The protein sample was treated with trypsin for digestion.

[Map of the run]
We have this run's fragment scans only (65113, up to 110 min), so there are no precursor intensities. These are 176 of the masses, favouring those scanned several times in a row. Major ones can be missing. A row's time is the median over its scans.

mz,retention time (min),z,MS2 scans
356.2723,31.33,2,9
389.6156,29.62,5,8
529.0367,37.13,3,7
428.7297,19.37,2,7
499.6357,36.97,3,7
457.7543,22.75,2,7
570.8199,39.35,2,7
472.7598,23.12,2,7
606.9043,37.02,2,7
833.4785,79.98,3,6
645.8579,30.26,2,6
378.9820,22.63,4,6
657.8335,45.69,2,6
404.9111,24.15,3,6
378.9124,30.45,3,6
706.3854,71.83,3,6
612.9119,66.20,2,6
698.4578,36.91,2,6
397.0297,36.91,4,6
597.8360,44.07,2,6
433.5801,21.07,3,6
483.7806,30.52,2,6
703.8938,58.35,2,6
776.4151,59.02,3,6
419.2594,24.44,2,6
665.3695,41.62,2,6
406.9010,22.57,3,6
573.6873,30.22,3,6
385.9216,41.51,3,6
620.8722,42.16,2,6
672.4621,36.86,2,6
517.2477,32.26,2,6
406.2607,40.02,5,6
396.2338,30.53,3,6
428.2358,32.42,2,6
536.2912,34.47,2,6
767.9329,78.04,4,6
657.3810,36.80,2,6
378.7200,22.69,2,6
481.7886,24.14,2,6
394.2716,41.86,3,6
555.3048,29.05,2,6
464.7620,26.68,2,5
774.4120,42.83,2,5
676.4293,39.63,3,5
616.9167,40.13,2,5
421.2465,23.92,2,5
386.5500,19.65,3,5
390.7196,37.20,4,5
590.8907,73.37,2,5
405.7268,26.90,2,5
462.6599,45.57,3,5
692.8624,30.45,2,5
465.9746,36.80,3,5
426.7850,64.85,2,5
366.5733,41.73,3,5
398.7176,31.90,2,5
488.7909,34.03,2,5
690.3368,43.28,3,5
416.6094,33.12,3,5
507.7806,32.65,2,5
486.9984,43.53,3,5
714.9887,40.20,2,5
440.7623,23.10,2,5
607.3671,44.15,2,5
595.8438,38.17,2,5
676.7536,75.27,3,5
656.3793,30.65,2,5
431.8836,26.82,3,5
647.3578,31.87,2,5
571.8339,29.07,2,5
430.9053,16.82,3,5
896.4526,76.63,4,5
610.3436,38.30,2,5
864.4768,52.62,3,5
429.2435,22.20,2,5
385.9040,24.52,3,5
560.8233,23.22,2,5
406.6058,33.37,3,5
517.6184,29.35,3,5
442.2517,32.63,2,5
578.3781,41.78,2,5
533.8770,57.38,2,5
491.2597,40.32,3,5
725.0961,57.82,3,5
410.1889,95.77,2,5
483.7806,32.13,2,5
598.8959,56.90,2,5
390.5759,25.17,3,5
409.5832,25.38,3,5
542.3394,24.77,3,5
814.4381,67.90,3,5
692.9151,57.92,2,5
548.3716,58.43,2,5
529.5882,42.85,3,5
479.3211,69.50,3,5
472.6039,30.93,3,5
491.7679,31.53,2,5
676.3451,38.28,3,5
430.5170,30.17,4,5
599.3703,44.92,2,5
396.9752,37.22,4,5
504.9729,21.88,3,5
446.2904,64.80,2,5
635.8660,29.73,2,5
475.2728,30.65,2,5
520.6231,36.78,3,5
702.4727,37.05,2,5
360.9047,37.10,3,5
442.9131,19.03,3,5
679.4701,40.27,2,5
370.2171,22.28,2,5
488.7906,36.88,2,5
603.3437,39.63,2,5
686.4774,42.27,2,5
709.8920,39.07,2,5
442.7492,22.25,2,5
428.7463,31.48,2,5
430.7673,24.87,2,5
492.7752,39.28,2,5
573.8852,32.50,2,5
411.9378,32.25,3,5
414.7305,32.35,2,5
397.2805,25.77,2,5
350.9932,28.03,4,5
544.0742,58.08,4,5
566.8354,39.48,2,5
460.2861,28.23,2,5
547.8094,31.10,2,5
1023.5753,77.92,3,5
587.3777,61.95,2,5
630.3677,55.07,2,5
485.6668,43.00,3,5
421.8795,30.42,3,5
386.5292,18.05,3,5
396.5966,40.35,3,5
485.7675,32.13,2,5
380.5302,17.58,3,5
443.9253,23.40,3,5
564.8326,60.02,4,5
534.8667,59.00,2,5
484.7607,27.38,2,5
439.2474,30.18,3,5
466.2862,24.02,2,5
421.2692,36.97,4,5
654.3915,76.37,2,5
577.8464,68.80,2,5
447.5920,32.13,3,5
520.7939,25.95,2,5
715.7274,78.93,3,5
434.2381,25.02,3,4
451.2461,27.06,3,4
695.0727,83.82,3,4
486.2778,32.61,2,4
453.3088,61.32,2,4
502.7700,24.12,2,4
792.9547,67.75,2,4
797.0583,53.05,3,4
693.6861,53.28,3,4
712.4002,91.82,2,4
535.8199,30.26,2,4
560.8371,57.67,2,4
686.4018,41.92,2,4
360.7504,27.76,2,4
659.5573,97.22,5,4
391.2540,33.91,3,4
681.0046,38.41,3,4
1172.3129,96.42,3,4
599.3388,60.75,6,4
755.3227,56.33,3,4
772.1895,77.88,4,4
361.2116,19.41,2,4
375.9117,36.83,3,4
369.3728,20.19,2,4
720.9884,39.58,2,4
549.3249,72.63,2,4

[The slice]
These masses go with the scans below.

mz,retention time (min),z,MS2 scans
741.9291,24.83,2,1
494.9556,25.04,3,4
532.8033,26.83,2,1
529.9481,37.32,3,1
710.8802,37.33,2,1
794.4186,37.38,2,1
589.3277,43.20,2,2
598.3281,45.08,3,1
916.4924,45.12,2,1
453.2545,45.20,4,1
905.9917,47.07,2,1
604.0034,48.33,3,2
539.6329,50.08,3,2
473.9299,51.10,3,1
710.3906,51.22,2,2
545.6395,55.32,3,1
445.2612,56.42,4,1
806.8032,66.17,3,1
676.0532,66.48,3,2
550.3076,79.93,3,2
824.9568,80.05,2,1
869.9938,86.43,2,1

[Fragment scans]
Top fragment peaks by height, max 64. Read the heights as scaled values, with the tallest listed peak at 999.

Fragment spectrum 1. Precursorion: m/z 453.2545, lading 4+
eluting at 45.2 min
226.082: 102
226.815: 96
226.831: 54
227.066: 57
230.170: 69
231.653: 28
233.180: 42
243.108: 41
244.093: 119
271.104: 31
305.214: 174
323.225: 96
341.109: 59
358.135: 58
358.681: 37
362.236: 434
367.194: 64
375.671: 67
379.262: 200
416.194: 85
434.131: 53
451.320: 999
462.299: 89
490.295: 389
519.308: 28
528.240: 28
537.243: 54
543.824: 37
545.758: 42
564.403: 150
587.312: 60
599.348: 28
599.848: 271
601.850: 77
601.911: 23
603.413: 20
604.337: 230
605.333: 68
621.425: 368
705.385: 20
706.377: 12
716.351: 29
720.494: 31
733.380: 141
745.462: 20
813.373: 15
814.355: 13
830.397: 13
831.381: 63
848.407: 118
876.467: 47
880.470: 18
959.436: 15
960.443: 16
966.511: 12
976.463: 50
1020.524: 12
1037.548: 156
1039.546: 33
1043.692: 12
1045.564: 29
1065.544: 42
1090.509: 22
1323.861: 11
Explained peaks: 451.32 [y1 +K(tmtpro)]; 564.40 [y2 +I]; 621.43 [y3 +G]; 720.49 [y4 +V]; 362.24 [b1 +(tmtpro)-G]; 490.30 [b2 +Q]; 604.34 [b3 +N]; 733.38 [b4 +E]; 848.41 [b5 +D]; 976.46 [b6 +Q]; 1090.51 [b7 +N]; 603.41 [y3-H2O]; 587.31 [b3-NH3]; 716.35 [b4-NH3]; 830.40 [b5-H2O]; 831.38 [b5-NH3]; 959.44 [b6-NH3]; 462.30 [a2]; 705.39 [a4]; 226.08 [int. NE-H2O]; 243.11 [int. QN]; 244.09 [int. NE]; 358.14 [int. DQN]; 305.21 [intact tag]; 960.44 [b6-NH3 13C]
Best hit: (tmtpro)-GQNEDQNVGIK(tmtpro)
Conf.: 0.99

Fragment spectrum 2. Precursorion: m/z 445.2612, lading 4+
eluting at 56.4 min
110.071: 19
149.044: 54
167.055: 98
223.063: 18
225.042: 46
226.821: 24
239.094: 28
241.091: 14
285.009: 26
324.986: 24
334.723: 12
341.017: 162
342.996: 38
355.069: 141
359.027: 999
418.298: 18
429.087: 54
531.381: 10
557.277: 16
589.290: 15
Explained peaks: 589.29 [y5]; 418.30 [b1 +(tmtpro)-I]; 531.38 [b2 +I]; 334.72 [b3++ +H]; 110.07 [Imm-H]
Best hit: (tmtpro)-IIHVLTAHPTESR
Conf.: 0.90

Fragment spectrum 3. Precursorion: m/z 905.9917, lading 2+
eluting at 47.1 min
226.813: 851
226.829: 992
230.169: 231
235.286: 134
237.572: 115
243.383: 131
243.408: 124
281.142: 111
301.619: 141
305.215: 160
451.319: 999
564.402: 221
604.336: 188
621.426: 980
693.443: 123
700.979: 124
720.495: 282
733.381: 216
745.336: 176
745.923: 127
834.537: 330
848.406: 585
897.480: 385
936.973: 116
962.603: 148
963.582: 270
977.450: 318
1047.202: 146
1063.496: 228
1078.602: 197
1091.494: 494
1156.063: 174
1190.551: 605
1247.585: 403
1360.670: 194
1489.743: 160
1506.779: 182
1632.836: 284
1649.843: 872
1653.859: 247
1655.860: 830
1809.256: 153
Relative to scan 1, the neutral mass is about 0.98 Da heavier. The peaks in common include scan 1's b3, b4, b5, y1, y2, y3 and y4. Shifted by that mass: scan 1's b6 to 977.45, b7 to 1091.49.
Explained peaks: 451.32 [y1 +K(tmtpro)]; 564.40 [y2 +I]; 621.43 [y3 +G]; 720.50 [y4 +V]; 834.54 [y5 +N]; 963.58 [y6 +Q(deam)]; 1078.60 [y7 +D]; 604.34 [b3 +(tmtpro)-GQN]; 733.38 [b4 +E]; 848.41 [b5 +D]; 977.45 [b6 +Q(deam)]; 1091.49 [b7 +N]; 1190.55 [b8 +V]; 1247.59 [b9 +G]; 1360.67 [b10 +I]; 1063.50 [a7]; 897.48 [p-NH3++]; 305.22 [intact tag]
Best hit: (tmtpro)-GQNEDQ(deam)NVGIK(tmtpro)
Conf.: 0.99

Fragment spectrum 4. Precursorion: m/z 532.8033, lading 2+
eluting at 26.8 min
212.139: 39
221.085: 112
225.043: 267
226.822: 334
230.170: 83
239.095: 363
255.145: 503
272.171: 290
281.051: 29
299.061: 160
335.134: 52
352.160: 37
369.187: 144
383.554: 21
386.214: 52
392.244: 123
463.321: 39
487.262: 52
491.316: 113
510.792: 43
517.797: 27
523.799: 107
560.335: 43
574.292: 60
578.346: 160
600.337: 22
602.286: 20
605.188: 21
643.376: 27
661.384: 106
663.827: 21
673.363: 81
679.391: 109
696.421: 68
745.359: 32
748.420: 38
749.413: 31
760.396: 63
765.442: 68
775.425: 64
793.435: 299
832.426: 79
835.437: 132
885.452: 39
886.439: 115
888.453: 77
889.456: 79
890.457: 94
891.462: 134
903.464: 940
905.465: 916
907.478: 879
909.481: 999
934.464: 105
Explained peaks: 272.17 [y2 +PR]; 386.21 [y3 +N]; 487.26 [y4 +T]; 574.29 [y5 +S]; 673.36 [y6 +V]; 392.24 [b1 +(tmtpro)-S]; 491.32 [b2 +V]; 578.35 [b3 +S]; 679.39 [b4 +T]; 793.44 [b5 +N]; 255.15 [y2-NH3]; 369.19 [y3-NH3]; 560.34 [b3-H2O]; 661.38 [b4-H2O]; 775.43 [b5-H2O]; 463.32 [a2]; 765.44 [a5]; 523.80 [p-H2O++]
Best hit: (tmtpro)-SVSTNPR
Conf.: 0.99

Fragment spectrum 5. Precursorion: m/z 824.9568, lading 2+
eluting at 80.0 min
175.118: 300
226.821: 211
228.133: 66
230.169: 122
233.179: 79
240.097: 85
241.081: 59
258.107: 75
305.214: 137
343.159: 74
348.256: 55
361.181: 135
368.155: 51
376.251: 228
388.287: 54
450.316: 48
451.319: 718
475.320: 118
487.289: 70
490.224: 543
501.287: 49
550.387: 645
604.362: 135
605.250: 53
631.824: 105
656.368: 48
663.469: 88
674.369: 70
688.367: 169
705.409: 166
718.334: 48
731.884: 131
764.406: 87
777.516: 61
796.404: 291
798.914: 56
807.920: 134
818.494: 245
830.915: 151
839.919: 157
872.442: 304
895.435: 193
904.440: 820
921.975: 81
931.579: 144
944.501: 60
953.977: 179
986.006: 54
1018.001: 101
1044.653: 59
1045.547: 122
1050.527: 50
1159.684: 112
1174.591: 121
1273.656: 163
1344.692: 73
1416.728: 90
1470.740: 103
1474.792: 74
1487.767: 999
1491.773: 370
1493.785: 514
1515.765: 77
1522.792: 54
Explained peaks: 175.12 [y1 +R]; 361.18 [y3 +AD]; 490.22 [y4 +E]; 605.25 [y5 +D]; 718.33 [y6 +L]; 944.50 [y8 +LI]; 1045.55 [y9 +T]; 1174.59 [y10 +E]; 1273.66 [y11 +V]; 376.25 [b1 +(tmtpro)-A]; 475.32 [b2 +V]; 604.36 [b3 +E]; 705.41 [b4 +T]; 818.49 [b5 +L]; 931.58 [b6 +I]; 1044.65 [b7 +L]; 1159.68 [b8 +D]; 1474.79 [b11 +EAD]; 348.26 [a1]; 305.21 [intact tag]
Best hit: (tmtpro)-AVETLILDEADR
Conf.: 0.99

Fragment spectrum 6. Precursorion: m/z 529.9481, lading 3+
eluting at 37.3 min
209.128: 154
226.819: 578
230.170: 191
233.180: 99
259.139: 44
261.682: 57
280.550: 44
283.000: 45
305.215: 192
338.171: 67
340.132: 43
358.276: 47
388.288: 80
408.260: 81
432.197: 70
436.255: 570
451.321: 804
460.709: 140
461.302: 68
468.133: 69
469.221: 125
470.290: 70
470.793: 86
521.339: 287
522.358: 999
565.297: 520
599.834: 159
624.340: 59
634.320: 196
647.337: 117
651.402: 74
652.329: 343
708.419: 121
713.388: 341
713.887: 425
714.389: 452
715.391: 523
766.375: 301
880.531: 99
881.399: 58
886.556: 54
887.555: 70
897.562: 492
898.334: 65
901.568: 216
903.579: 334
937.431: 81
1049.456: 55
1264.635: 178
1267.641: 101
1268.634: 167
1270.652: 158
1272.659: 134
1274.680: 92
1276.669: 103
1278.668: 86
Explained peaks: 451.32 [y1 +K(tmtpro)]; 522.36 [y2 +A]; 261.68 [y2++]; 651.40 [y3 +E]; 708.42 [y4 +G]; 436.26 [b1 +(tmtpro)-M]; 565.30 [b2 +E]; 652.33 [b3 +S]; 766.38 [b4 +N]; 937.43 [b6 +NG]; 634.32 [b3-H2O]; 1049.46 [b7-NH3]; 408.26 [a1]; 624.34 [a3]; 305.22 [intact tag]
Best hit: (tmtpro)-MESNNGEAK(tmtpro)
Conf.: 0.99

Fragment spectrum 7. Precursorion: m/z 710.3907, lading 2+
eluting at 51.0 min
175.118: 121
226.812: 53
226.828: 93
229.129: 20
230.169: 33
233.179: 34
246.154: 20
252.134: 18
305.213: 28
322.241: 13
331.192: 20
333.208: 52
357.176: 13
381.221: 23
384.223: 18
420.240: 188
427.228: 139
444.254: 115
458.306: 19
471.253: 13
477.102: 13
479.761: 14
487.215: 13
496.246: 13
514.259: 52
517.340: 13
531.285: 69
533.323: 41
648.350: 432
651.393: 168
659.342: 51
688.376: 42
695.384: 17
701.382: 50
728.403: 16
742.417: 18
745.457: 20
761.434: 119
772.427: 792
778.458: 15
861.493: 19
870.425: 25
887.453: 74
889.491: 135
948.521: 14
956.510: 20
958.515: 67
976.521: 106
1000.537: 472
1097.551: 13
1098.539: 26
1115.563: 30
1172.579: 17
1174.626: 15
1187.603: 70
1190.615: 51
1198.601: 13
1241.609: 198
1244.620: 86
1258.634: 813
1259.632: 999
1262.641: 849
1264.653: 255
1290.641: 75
Explained peaks: 175.12 [y1 +R]; 246.15 [y2 +A]; 444.25 [y4 +PT]; 531.29 [y5 +S]; 659.34 [y6 +Q]; 772.43 [y7 +I]; 887.45 [y8 +D]; 1000.54 [y9 +I]; 420.24 [b1 +(tmtpro)-D]; 533.32 [b2 +I]; 648.35 [b3 +D]; 761.43 [b4 +I]; 889.49 [b5 +Q]; 976.52 [b6 +S]; 1174.63 [b8 +PT]; 229.13 [y2-NH3]; 427.23 [y4-NH3]; 514.26 [y5-NH3]; 870.43 [y8-NH3]; 958.52 [b6-H2O]; 861.49 [a5]; 701.38 [p-H2O++]; 357.18 [int. DIQ]; 305.21 [intact tag]
Best hit: (tmtpro)-DIDIQSPTAR
Conf.: 0.99

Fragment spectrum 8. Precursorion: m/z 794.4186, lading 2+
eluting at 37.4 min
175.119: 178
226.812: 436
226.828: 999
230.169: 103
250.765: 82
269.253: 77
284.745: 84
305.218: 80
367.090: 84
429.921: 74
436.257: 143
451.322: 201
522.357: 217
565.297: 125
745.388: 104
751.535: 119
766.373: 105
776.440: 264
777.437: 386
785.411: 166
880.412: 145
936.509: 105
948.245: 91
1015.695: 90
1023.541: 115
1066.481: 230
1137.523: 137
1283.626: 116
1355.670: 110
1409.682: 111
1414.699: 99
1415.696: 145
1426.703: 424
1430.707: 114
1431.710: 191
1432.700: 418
Same neutral mass as scan 6, in a different charge state and at about the same time. Shared peaks include that scan's b1, b2, b4, y1 and y2.
Explained peaks: 451.32 [y1 +K(tmtpro)]; 522.36 [y2 +A]; 936.51 [y6]; 1023.54 [y7 +S]; 436.26 [b1 +(tmtpro)-M]; 565.30 [b2 +E]; 766.37 [b4 +SN]; 880.41 [b5 +N]; 1066.48 [b7 +GE]; 1137.52 [b8 +A]; 785.41 [p-H2O++]
Best hit: (tmtpro)-MESNNGEAK(tmtpro)
Conf.: 0.99

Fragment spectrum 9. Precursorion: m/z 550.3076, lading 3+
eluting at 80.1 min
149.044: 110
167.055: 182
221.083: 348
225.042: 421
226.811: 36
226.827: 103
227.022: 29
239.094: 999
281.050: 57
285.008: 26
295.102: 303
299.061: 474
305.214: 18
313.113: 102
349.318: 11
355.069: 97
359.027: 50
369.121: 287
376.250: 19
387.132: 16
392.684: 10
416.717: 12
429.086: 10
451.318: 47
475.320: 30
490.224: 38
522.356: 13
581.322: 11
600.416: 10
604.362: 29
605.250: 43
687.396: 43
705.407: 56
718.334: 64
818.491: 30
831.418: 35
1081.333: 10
The same neutral mass as scan 5, at another charge and at about the same time. Recurring here: that scan's b1, b2, b3, b4, b5, y4, y5 and y6.
Explained peaks: 490.22 [y4]; 605.25 [y5 +D]; 718.33 [y6 +L]; 831.42 [y7 +I]; 376.25 [b1 +(tmtpro)-A]; 475.32 [b2 +V]; 604.36 [b3 +E]; 705.41 [b4 +T]; 818.49 [b5 +L]; 687.40 [b4-H2O]; 305.21 [intact tag]
Best hit: (tmtpro)-AVETLILDEADR
Conf.: 0.90

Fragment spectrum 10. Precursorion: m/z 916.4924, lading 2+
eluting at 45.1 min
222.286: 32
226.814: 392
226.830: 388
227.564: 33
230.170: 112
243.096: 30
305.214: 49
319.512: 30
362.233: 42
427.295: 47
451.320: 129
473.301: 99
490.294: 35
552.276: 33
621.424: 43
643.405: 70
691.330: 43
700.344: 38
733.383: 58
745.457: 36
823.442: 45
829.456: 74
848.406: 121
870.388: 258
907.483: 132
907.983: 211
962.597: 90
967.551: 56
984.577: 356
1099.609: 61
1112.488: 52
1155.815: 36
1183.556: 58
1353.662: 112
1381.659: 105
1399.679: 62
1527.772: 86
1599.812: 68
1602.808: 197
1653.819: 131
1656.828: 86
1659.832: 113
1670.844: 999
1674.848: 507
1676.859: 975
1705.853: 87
Compared with scan 1, this peptide measures about 21.98 Da heavier. The peaks in common include that scan's b1, b2, b4, y1 and y3. Shifted by that mass: scan 1's b5 to 870.39, b7 to 1112.49.
Explained peaks: 451.32 [y1 +K(tmtpro)]; 621.42 [y3 +GI]; 962.60 [y6 +QNV]; 1099.61 [y7 +D(na)]; 362.23 [b1 +(tmtpro)-G]; 490.29 [b2 +Q]; 733.38 [b4 +NE]; 870.39 [b5 +D(na)]; 1112.49 [b7 +QN]; 1381.66 [b10 +VGI]; 1353.66 [a10]; 907.48 [p-H2O++]; 907.98 [p-NH3++]; 305.21 [intact tag]
Best hit: (tmtpro)-GQNEDQNVGIK(tmtpro) with a sodium ion in place of a proton (+21.982 Da) (unlocalised)
Conf.: 0.90

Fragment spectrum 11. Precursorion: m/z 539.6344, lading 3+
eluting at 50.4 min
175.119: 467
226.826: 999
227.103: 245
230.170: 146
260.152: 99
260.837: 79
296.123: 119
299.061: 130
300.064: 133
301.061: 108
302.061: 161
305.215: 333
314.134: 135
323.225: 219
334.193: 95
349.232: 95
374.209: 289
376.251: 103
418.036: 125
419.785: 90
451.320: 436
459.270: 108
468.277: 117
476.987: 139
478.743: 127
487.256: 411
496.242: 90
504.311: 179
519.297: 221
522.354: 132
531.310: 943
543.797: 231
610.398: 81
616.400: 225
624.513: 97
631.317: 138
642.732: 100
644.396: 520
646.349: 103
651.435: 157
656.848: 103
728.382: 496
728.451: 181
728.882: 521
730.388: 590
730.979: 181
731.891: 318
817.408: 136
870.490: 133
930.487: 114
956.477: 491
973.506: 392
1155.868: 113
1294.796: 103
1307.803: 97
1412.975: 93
Explained peaks: 175.12 [y1 +R]; 519.30 [y4 +TSR]; 260.15 [y4++]; 374.21 [y6++ +VE]; 973.51 [y8 +PE]; 487.26 [y8++]; 543.80 [y9++ +L]; 531.31 [b2 +(tmtpro)-PE]; 644.40 [b3 +L]; 870.49 [b5 +PE]; 631.32 [y5-NH3]; 730.39 [y6-NH3]; 956.48 [y8-NH3]; 478.74 [y8-NH3++]; 616.40 [a3]; 227.10 [int. PE]; 305.22 [intact tag]
Best hit: (tmtpro)-PELPEVETSRR
Conf.: 0.98

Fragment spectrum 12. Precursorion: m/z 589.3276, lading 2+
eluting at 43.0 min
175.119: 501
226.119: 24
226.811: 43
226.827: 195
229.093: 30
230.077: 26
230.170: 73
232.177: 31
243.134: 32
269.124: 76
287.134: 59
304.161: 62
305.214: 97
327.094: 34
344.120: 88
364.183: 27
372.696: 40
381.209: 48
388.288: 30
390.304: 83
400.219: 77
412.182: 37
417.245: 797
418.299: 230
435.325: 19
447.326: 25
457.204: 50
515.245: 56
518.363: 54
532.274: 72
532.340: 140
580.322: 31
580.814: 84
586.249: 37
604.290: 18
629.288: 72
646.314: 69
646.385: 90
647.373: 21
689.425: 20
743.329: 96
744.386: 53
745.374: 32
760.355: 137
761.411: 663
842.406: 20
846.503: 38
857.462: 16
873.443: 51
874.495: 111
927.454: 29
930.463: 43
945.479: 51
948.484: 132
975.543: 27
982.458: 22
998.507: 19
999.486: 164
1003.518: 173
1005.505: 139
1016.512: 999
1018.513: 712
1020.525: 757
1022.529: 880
Explained peaks: 175.12 [y1 +R]; 304.16 [y2 +E]; 417.25 [y3 +L]; 532.27 [y4 +D]; 646.31 [y5 +N]; 760.36 [y6 +N]; 418.30 [b1 +(tmtpro)-I]; 532.34 [b2 +N]; 646.39 [b3 +N]; 761.41 [b4 +D]; 874.50 [b5 +L]; 287.13 [y2-NH3]; 400.22 [y3-NH3]; 515.25 [y4-NH3]; 629.29 [y5-NH3]; 743.33 [y6-NH3]; 744.39 [b4-NH3]; 857.46 [b5-NH3]; 390.30 [a1]; 846.50 [a5]; 580.32 [p-H2O++]; 580.81 [p-NH3++]; 344.12 [int. NND]; 457.20 [int. NNDL]; 305.21 [intact tag]
Best hit: (tmtpro)-INNDLER
Conf.: 0.99

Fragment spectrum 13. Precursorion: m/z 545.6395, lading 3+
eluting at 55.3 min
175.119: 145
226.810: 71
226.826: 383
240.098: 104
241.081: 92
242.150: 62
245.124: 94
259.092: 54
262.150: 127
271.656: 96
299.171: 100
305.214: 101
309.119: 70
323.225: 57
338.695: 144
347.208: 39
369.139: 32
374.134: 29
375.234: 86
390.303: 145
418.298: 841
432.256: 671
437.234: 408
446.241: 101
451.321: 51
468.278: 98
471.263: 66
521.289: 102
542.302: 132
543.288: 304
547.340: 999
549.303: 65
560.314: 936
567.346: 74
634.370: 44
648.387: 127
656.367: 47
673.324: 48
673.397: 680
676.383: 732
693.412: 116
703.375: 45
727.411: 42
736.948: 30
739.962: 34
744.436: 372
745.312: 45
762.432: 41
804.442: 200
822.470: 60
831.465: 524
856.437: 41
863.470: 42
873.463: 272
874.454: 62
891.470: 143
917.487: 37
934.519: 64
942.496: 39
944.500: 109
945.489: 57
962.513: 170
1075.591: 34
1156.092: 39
Explained peaks: 175.12 [y1 +R]; 262.15 [y2 +S]; 375.23 [y3 +I]; 432.26 [y4 +G]; 560.31 [y5 +Q]; 673.40 [y6 +I]; 744.44 [y7 +A]; 831.47 [y8 +S]; 418.30 [b1 +(tmtpro)-I]; 547.34 [b2 +E]; 676.38 [b3 +E]; 804.44 [b4 +Q]; 891.47 [b5 +S]; 962.51 [b6 +A]; 1075.59 [b7 +I]; 245.12 [y2-NH3]; 542.30 [y5-H2O]; 543.29 [y5-NH3]; 271.66 [y5-H2O++]; 656.37 [y6-NH3]; 727.41 [y7-NH3]; 942.50 [y9-NH3]; 471.26 [y9-H2O++]; 873.46 [b5-H2O]; 874.45 [b5-NH3]; 944.50 [b6-H2O]; 945.49 [b6-NH3]; 390.30 [a1]; 648.39 [a3]; 934.52 [a6]; 241.08 [int. EE-H2O]; 242.15 [int. IQ]; 259.09 [int. EE]; 299.17 [int. IQG]; 305.21 [intact tag]
Best hit: (tmtpro)-IEEQSAIQGISR
Conf.: 0.99

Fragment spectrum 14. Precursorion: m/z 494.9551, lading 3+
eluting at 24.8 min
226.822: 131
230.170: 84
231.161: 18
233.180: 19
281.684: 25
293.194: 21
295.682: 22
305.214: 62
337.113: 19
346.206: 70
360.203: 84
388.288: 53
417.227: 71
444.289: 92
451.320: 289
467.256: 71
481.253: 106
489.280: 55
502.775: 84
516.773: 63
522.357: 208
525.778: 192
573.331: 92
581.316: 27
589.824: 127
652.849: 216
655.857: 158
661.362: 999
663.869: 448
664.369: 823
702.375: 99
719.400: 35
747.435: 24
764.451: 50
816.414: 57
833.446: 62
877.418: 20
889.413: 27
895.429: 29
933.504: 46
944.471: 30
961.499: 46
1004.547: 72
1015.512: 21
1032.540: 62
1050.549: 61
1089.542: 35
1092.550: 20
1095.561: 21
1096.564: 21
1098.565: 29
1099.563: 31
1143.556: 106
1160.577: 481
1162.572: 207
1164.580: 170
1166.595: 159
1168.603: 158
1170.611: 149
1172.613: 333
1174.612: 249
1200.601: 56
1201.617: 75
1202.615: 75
Explained peaks: 451.32 [y1 +K(tmtpro)]; 522.36 [y2 +A]; 764.45 [y4 +NQ]; 231.16 [b1++ +(tmtpro)-R]; 295.68 [b2++ +E]; 719.40 [b3 +E]; 360.20 [b3++]; 833.45 [b4 +N]; 417.23 [b4++]; 961.50 [b5 +Q]; 481.25 [b5++]; 1032.54 [b6 +A]; 516.77 [b6++]; 747.44 [y4-NH3]; 502.78 [y6-H2O++]; 573.33 [b2-NH3]; 702.38 [b3-NH3]; 816.41 [b4-NH3]; 944.47 [b5-NH3]; 1015.51 [b6-NH3]; 933.50 [a5]; 1004.55 [a6]; 489.28 [p-NH3+++]; 305.21 [intact tag]
Best hit: (tmtpro)-REENQAK(tmtpro)
Conf.: 0.99

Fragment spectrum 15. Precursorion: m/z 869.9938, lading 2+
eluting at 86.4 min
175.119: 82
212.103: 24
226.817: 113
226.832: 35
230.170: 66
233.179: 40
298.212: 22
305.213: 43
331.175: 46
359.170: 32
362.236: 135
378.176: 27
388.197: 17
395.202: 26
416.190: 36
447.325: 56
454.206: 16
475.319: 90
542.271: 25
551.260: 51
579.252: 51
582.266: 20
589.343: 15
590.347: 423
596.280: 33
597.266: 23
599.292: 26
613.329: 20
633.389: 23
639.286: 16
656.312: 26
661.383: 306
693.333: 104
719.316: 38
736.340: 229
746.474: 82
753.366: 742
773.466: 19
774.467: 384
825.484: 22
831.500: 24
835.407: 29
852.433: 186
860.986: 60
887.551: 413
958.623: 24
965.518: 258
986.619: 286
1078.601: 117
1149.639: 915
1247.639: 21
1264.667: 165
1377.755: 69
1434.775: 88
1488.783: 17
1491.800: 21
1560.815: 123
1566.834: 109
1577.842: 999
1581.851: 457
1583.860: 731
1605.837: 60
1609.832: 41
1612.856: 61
Explained peaks: 175.12 [y1 +R]; 395.20 [y3 +GY]; 542.27 [y4 +F]; 599.29 [y5 +G]; 656.31 [y6 +G]; 753.37 [y7 +P]; 852.43 [y8 +V]; 965.52 [y9 +L]; 1078.60 [y10 +I]; 1149.64 [y11 +A]; 1264.67 [y12 +D]; 1377.76 [y13 +L]; 362.24 [b1 +(tmtpro)-G]; 475.32 [b2 +L]; 590.35 [b3 +D]; 661.38 [b4 +A]; 774.47 [b5 +I]; 887.55 [b6 +L]; 986.62 [b7 +V]; 378.18 [y3-NH3]; 582.27 [y5-NH3]; 639.29 [y6-NH3]; 736.34 [y7-NH3]; 835.41 [y8-NH3]; 1247.64 [y12-NH3]; 447.33 [a2]; 633.39 [a4]; 746.47 [a5]; 958.62 [a7]; 860.99 [p-H2O++]; 212.10 [int. PGG]; 298.21 [int. AIL]; 359.17 [int. PGGF]; 416.19 [int. PGGFG]; 579.25 [int. PGGFGY]; 305.21 [intact tag]
Best hit: (tmtpro)-GLDAILVPGGFGYR
Conf.: 0.99

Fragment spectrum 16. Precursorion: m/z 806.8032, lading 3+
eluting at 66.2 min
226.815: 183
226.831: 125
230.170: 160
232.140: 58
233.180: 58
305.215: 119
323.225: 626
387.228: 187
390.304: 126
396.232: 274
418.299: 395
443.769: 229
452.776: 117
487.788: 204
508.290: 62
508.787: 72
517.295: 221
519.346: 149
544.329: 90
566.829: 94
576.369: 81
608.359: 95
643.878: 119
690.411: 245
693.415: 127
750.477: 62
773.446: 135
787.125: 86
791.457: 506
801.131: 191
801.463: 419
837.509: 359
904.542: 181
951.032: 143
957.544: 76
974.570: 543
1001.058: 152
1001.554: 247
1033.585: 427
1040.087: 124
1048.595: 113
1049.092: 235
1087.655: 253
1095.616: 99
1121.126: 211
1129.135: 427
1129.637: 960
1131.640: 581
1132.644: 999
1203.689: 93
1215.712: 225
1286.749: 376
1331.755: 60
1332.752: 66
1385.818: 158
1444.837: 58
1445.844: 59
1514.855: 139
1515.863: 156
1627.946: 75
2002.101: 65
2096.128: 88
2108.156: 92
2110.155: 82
Explained peaks: no assignments
Best hit: none found

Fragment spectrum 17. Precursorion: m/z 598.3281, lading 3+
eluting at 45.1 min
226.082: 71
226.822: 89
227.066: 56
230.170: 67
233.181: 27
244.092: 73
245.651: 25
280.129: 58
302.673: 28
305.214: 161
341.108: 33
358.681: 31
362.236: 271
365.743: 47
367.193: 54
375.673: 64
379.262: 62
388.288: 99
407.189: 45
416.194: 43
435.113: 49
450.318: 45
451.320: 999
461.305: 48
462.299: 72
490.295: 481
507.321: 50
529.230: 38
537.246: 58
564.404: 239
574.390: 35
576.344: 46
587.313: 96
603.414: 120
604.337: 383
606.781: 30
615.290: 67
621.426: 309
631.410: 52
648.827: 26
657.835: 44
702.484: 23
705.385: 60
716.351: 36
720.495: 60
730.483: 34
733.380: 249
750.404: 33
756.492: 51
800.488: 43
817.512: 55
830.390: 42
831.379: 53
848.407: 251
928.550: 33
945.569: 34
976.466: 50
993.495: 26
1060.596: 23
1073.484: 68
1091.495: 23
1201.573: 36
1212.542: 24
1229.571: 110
Against scan 1, this peptide measures about 17.03 Da lighter. Recurring here: that scan's b3, b4, b5, b6, y1, y2, y3 and y4. Shifted by that mass: that scan's b7 to 1073.48.
Explained peaks: 451.32 [y1 +K(tmtpro)]; 564.40 [y2 +I]; 621.43 [y3 +G]; 720.50 [y4 +V]; 817.51 [y5 +N(-nh3)]; 945.57 [y6 +Q]; 1060.60 [y7 +D]; 362.24 [b1 +(tmtpro)-G]; 490.30 [b2 +Q]; 604.34 [b3 +N]; 733.38 [b4 +E]; 848.41 [b5 +D]; 976.47 [b6 +Q]; 1073.48 [b7 +N(-nh3)]; 1229.57 [b9 +VG]; 603.41 [y3-H2O]; 702.48 [y4-H2O]; 800.49 [y5-NH3]; 928.55 [y6-NH3]; 587.31 [b3-NH3]; 716.35 [b4-NH3]; 830.39 [b5-H2O]; 831.38 [b5-NH3]; 1212.54 [b9-NH3]; 462.30 [a2]; 576.34 [a3]; 705.39 [a4]; 1201.57 [a9]; 226.08 [int. QN(-nh3)]; 244.09 [int. NE]; 341.11 [int. DQN(-nh3)]; 305.21 [intact tag]
Best hit: (tmtpro)-GQNEDQN(-nh3)VGIK(tmtpro)
Conf.: 0.75
Alternative assignments: anything else (0.25)

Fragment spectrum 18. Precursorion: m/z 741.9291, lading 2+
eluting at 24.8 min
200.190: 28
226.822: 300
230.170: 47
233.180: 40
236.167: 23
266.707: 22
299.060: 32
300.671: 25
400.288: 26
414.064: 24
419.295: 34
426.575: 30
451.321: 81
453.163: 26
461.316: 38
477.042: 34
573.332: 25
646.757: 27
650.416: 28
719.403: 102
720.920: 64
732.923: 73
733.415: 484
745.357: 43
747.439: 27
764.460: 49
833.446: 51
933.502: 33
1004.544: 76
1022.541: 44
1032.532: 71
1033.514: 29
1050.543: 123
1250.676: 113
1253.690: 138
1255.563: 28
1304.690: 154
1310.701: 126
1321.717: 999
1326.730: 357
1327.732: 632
The same neutral mass as scan 14, in a different charge state and at about the same time. Recurring here: that scan's b3, b4, b6, y1 and y4.
Explained peaks: 451.32 [y1 +K(tmtpro)]; 650.42 [y3 +QA]; 764.46 [y4 +N]; 1022.54 [y6 +EE]; 461.32 [b1 +(tmtpro)-R]; 719.40 [b3 +EE]; 833.45 [b4 +N]; 1032.53 [b6 +QA]; 747.44 [y4-NH3]; 1004.54 [y6-H2O]; 573.33 [b2-NH3]; 732.92 [p-H2O++]; 733.42 [p-NH3++]
Best hit: (tmtpro)-REENQAK(tmtpro)
Conf.: 0.90

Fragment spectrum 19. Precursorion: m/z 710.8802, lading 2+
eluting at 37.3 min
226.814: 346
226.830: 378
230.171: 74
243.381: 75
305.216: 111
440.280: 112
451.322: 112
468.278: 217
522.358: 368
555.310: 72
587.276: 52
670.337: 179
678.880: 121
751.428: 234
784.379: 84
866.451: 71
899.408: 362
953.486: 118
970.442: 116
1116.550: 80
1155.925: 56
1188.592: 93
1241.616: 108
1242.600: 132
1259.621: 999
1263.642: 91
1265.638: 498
Explained peaks: 451.32 [y1 +K(tmtpro)]; 522.36 [y2 +A]; 751.43 [y4 +ND]; 866.45 [y5 +D]; 953.49 [y6 +S]; 468.28 [b1 +(tmtpro)-Y]; 555.31 [b2 +S]; 670.34 [b3 +D]; 784.38 [b4 +N]; 899.41 [b5 +D]; 970.44 [b6 +A]; 440.28 [a1]; 305.22 [intact tag]
Best hit: (tmtpro)-YSDNDAK(tmtpro)
Conf.: 0.99

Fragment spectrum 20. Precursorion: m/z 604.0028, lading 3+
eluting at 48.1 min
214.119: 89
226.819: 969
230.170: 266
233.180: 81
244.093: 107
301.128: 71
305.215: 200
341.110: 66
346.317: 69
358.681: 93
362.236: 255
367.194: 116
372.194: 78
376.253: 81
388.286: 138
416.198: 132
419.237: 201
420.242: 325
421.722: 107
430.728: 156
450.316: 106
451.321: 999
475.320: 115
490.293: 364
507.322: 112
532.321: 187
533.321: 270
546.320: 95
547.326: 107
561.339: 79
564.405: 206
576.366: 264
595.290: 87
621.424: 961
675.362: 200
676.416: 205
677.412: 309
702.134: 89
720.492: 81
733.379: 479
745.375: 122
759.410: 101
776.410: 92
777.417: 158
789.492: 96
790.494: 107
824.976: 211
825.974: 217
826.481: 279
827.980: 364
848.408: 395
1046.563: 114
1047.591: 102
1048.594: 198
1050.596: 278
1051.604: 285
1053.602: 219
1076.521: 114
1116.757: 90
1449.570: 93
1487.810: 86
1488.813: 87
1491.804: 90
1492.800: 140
The same neutral mass as scan 1, in a different charge state, but 3 min later. Recurring here: that scan's b1, b2, b4, b5, y1, y2, y3 and y4.
Explained peaks: 451.32 [y1 +K(tmtpro)]; 564.41 [y2 +I]; 621.42 [y3 +G]; 720.49 [y4 +V]; 362.24 [b1 +(tmtpro)-G]; 490.29 [b2 +Q]; 733.38 [b4 +NE]; 848.41 [b5 +D]; 305.22 [intact tag]
Best hit: (tmtpro)-GQNEDQNVGIK(tmtpro)
Conf.: 0.99

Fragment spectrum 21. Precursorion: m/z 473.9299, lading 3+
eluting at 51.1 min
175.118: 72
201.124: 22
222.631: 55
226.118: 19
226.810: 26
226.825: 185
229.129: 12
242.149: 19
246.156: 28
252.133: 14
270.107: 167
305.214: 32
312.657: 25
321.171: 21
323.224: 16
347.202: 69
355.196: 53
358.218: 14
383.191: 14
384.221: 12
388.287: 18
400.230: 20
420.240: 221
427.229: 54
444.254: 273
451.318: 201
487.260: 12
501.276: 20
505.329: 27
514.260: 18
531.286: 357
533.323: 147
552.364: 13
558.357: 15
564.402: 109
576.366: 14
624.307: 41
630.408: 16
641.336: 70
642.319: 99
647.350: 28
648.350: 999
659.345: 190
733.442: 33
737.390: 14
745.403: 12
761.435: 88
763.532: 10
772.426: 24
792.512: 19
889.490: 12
The same neutral mass as scan 7, in a different charge state and at about the same time. The peaks in common include scan 7's b4, b5, y1, y2, y4, y5, y6 and y7.
Explained peaks: 175.12 [y1 +R]; 246.16 [y2 +A]; 347.20 [y3 +T]; 444.25 [y4 +P]; 222.63 [y4++]; 531.29 [y5 +S]; 659.35 [y6 +Q]; 772.43 [y7 +I]; 420.24 [b1 +(tmtpro)-D]; 533.32 [b2 +I]; 648.35 [b3 +D]; 761.44 [b4 +I]; 889.49 [b5 +Q]; 229.13 [y2-NH3]; 427.23 [y4-NH3]; 514.26 [y5-NH3]; 641.34 [y6-H2O]; 642.32 [y6-NH3]; 321.17 [y6-H2O++]; 505.33 [a2]; 733.44 [a4]; 242.15 [int. IQ]; 305.21 [intact tag]
Best hit: (tmtpro)-DIDIQSPTAR
Conf.: 0.99

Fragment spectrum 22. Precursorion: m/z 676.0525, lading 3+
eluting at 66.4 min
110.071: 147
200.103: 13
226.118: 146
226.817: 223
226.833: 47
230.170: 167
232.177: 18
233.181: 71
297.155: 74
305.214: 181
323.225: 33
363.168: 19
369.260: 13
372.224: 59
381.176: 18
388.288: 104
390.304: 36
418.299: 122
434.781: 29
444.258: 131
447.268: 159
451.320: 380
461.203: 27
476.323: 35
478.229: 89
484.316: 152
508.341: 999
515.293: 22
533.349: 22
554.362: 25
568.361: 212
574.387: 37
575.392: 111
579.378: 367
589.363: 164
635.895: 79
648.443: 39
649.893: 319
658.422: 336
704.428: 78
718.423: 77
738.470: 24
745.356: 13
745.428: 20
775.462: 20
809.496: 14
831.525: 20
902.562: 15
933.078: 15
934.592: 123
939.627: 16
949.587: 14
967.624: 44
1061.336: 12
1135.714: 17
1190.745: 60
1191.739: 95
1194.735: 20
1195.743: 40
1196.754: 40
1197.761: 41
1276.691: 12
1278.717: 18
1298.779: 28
Explained peaks: 381.18 [y3 +QAY]; 478.23 [y4 +P]; 369.26 [b1++ +(tmtpro)-K(tmtpro)]; 434.78 [b2++ +M]; 967.62 [b3 +V]; 484.32 [b3++]; 1135.71 [b5 +PA]; 568.36 [b5++]; 1298.78 [b6 +Y]; 649.89 [b6++]; 718.42 [b7++ +H]; 363.17 [y3-H2O]; 461.20 [y4-NH3]; 939.63 [a3]; 110.07 [Imm-H]; 305.21 [intact tag]
Best hit: (tmtpro)-K(tmtpro)MVPAYHLPQAY
Conf.: 0.99

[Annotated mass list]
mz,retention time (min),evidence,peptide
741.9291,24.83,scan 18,(tmtpro)-REENQAK(tmtpro)
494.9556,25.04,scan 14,(tmtpro)-REENQAK(tmtpro)
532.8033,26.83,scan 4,(tmtpro)-SVSTNPR
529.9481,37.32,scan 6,(tmtpro)-MESNNGEAK(tmtpro)
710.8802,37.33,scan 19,(tmtpro)-YSDNDAK(tmtpro)
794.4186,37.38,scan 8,(tmtpro)-MESNNGEAK(tmtpro)
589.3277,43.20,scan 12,(tmtpro)-INNDLER
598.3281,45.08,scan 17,(tmtpro)-GQNEDQN(-nh3)VGIK(tmtpro) (uncertain)
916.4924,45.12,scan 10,(tmtpro)-GQNEDQNVGIK(tmtpro) with a sodium ion in place of a proton (+21.982 Da); the site is not settled
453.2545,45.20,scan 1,(tmtpro)-GQNEDQNVGIK(tmtpro)
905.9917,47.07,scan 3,(tmtpro)-GQNEDQ(deam)NVGIK(tmtpro)
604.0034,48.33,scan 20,(tmtpro)-GQNEDQNVGIK(tmtpro)
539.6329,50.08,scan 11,(tmtpro)-PELPEVETSRR
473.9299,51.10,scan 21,(tmtpro)-DIDIQSPTAR
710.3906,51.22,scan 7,(tmtpro)-DIDIQSPTAR
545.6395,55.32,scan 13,(tmtpro)-IEEQSAIQGISR
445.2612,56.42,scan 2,(tmtpro)-IIHVLTAHPTESR
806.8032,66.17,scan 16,unknown
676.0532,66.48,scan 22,(tmtpro)-K(tmtpro)MVPAYHLPQAY
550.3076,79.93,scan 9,(tmtpro)-AVETLILDEADR
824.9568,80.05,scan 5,(tmtpro)-AVETLILDEADR
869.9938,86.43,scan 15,(tmtpro)-GLDAILVPGGFGYR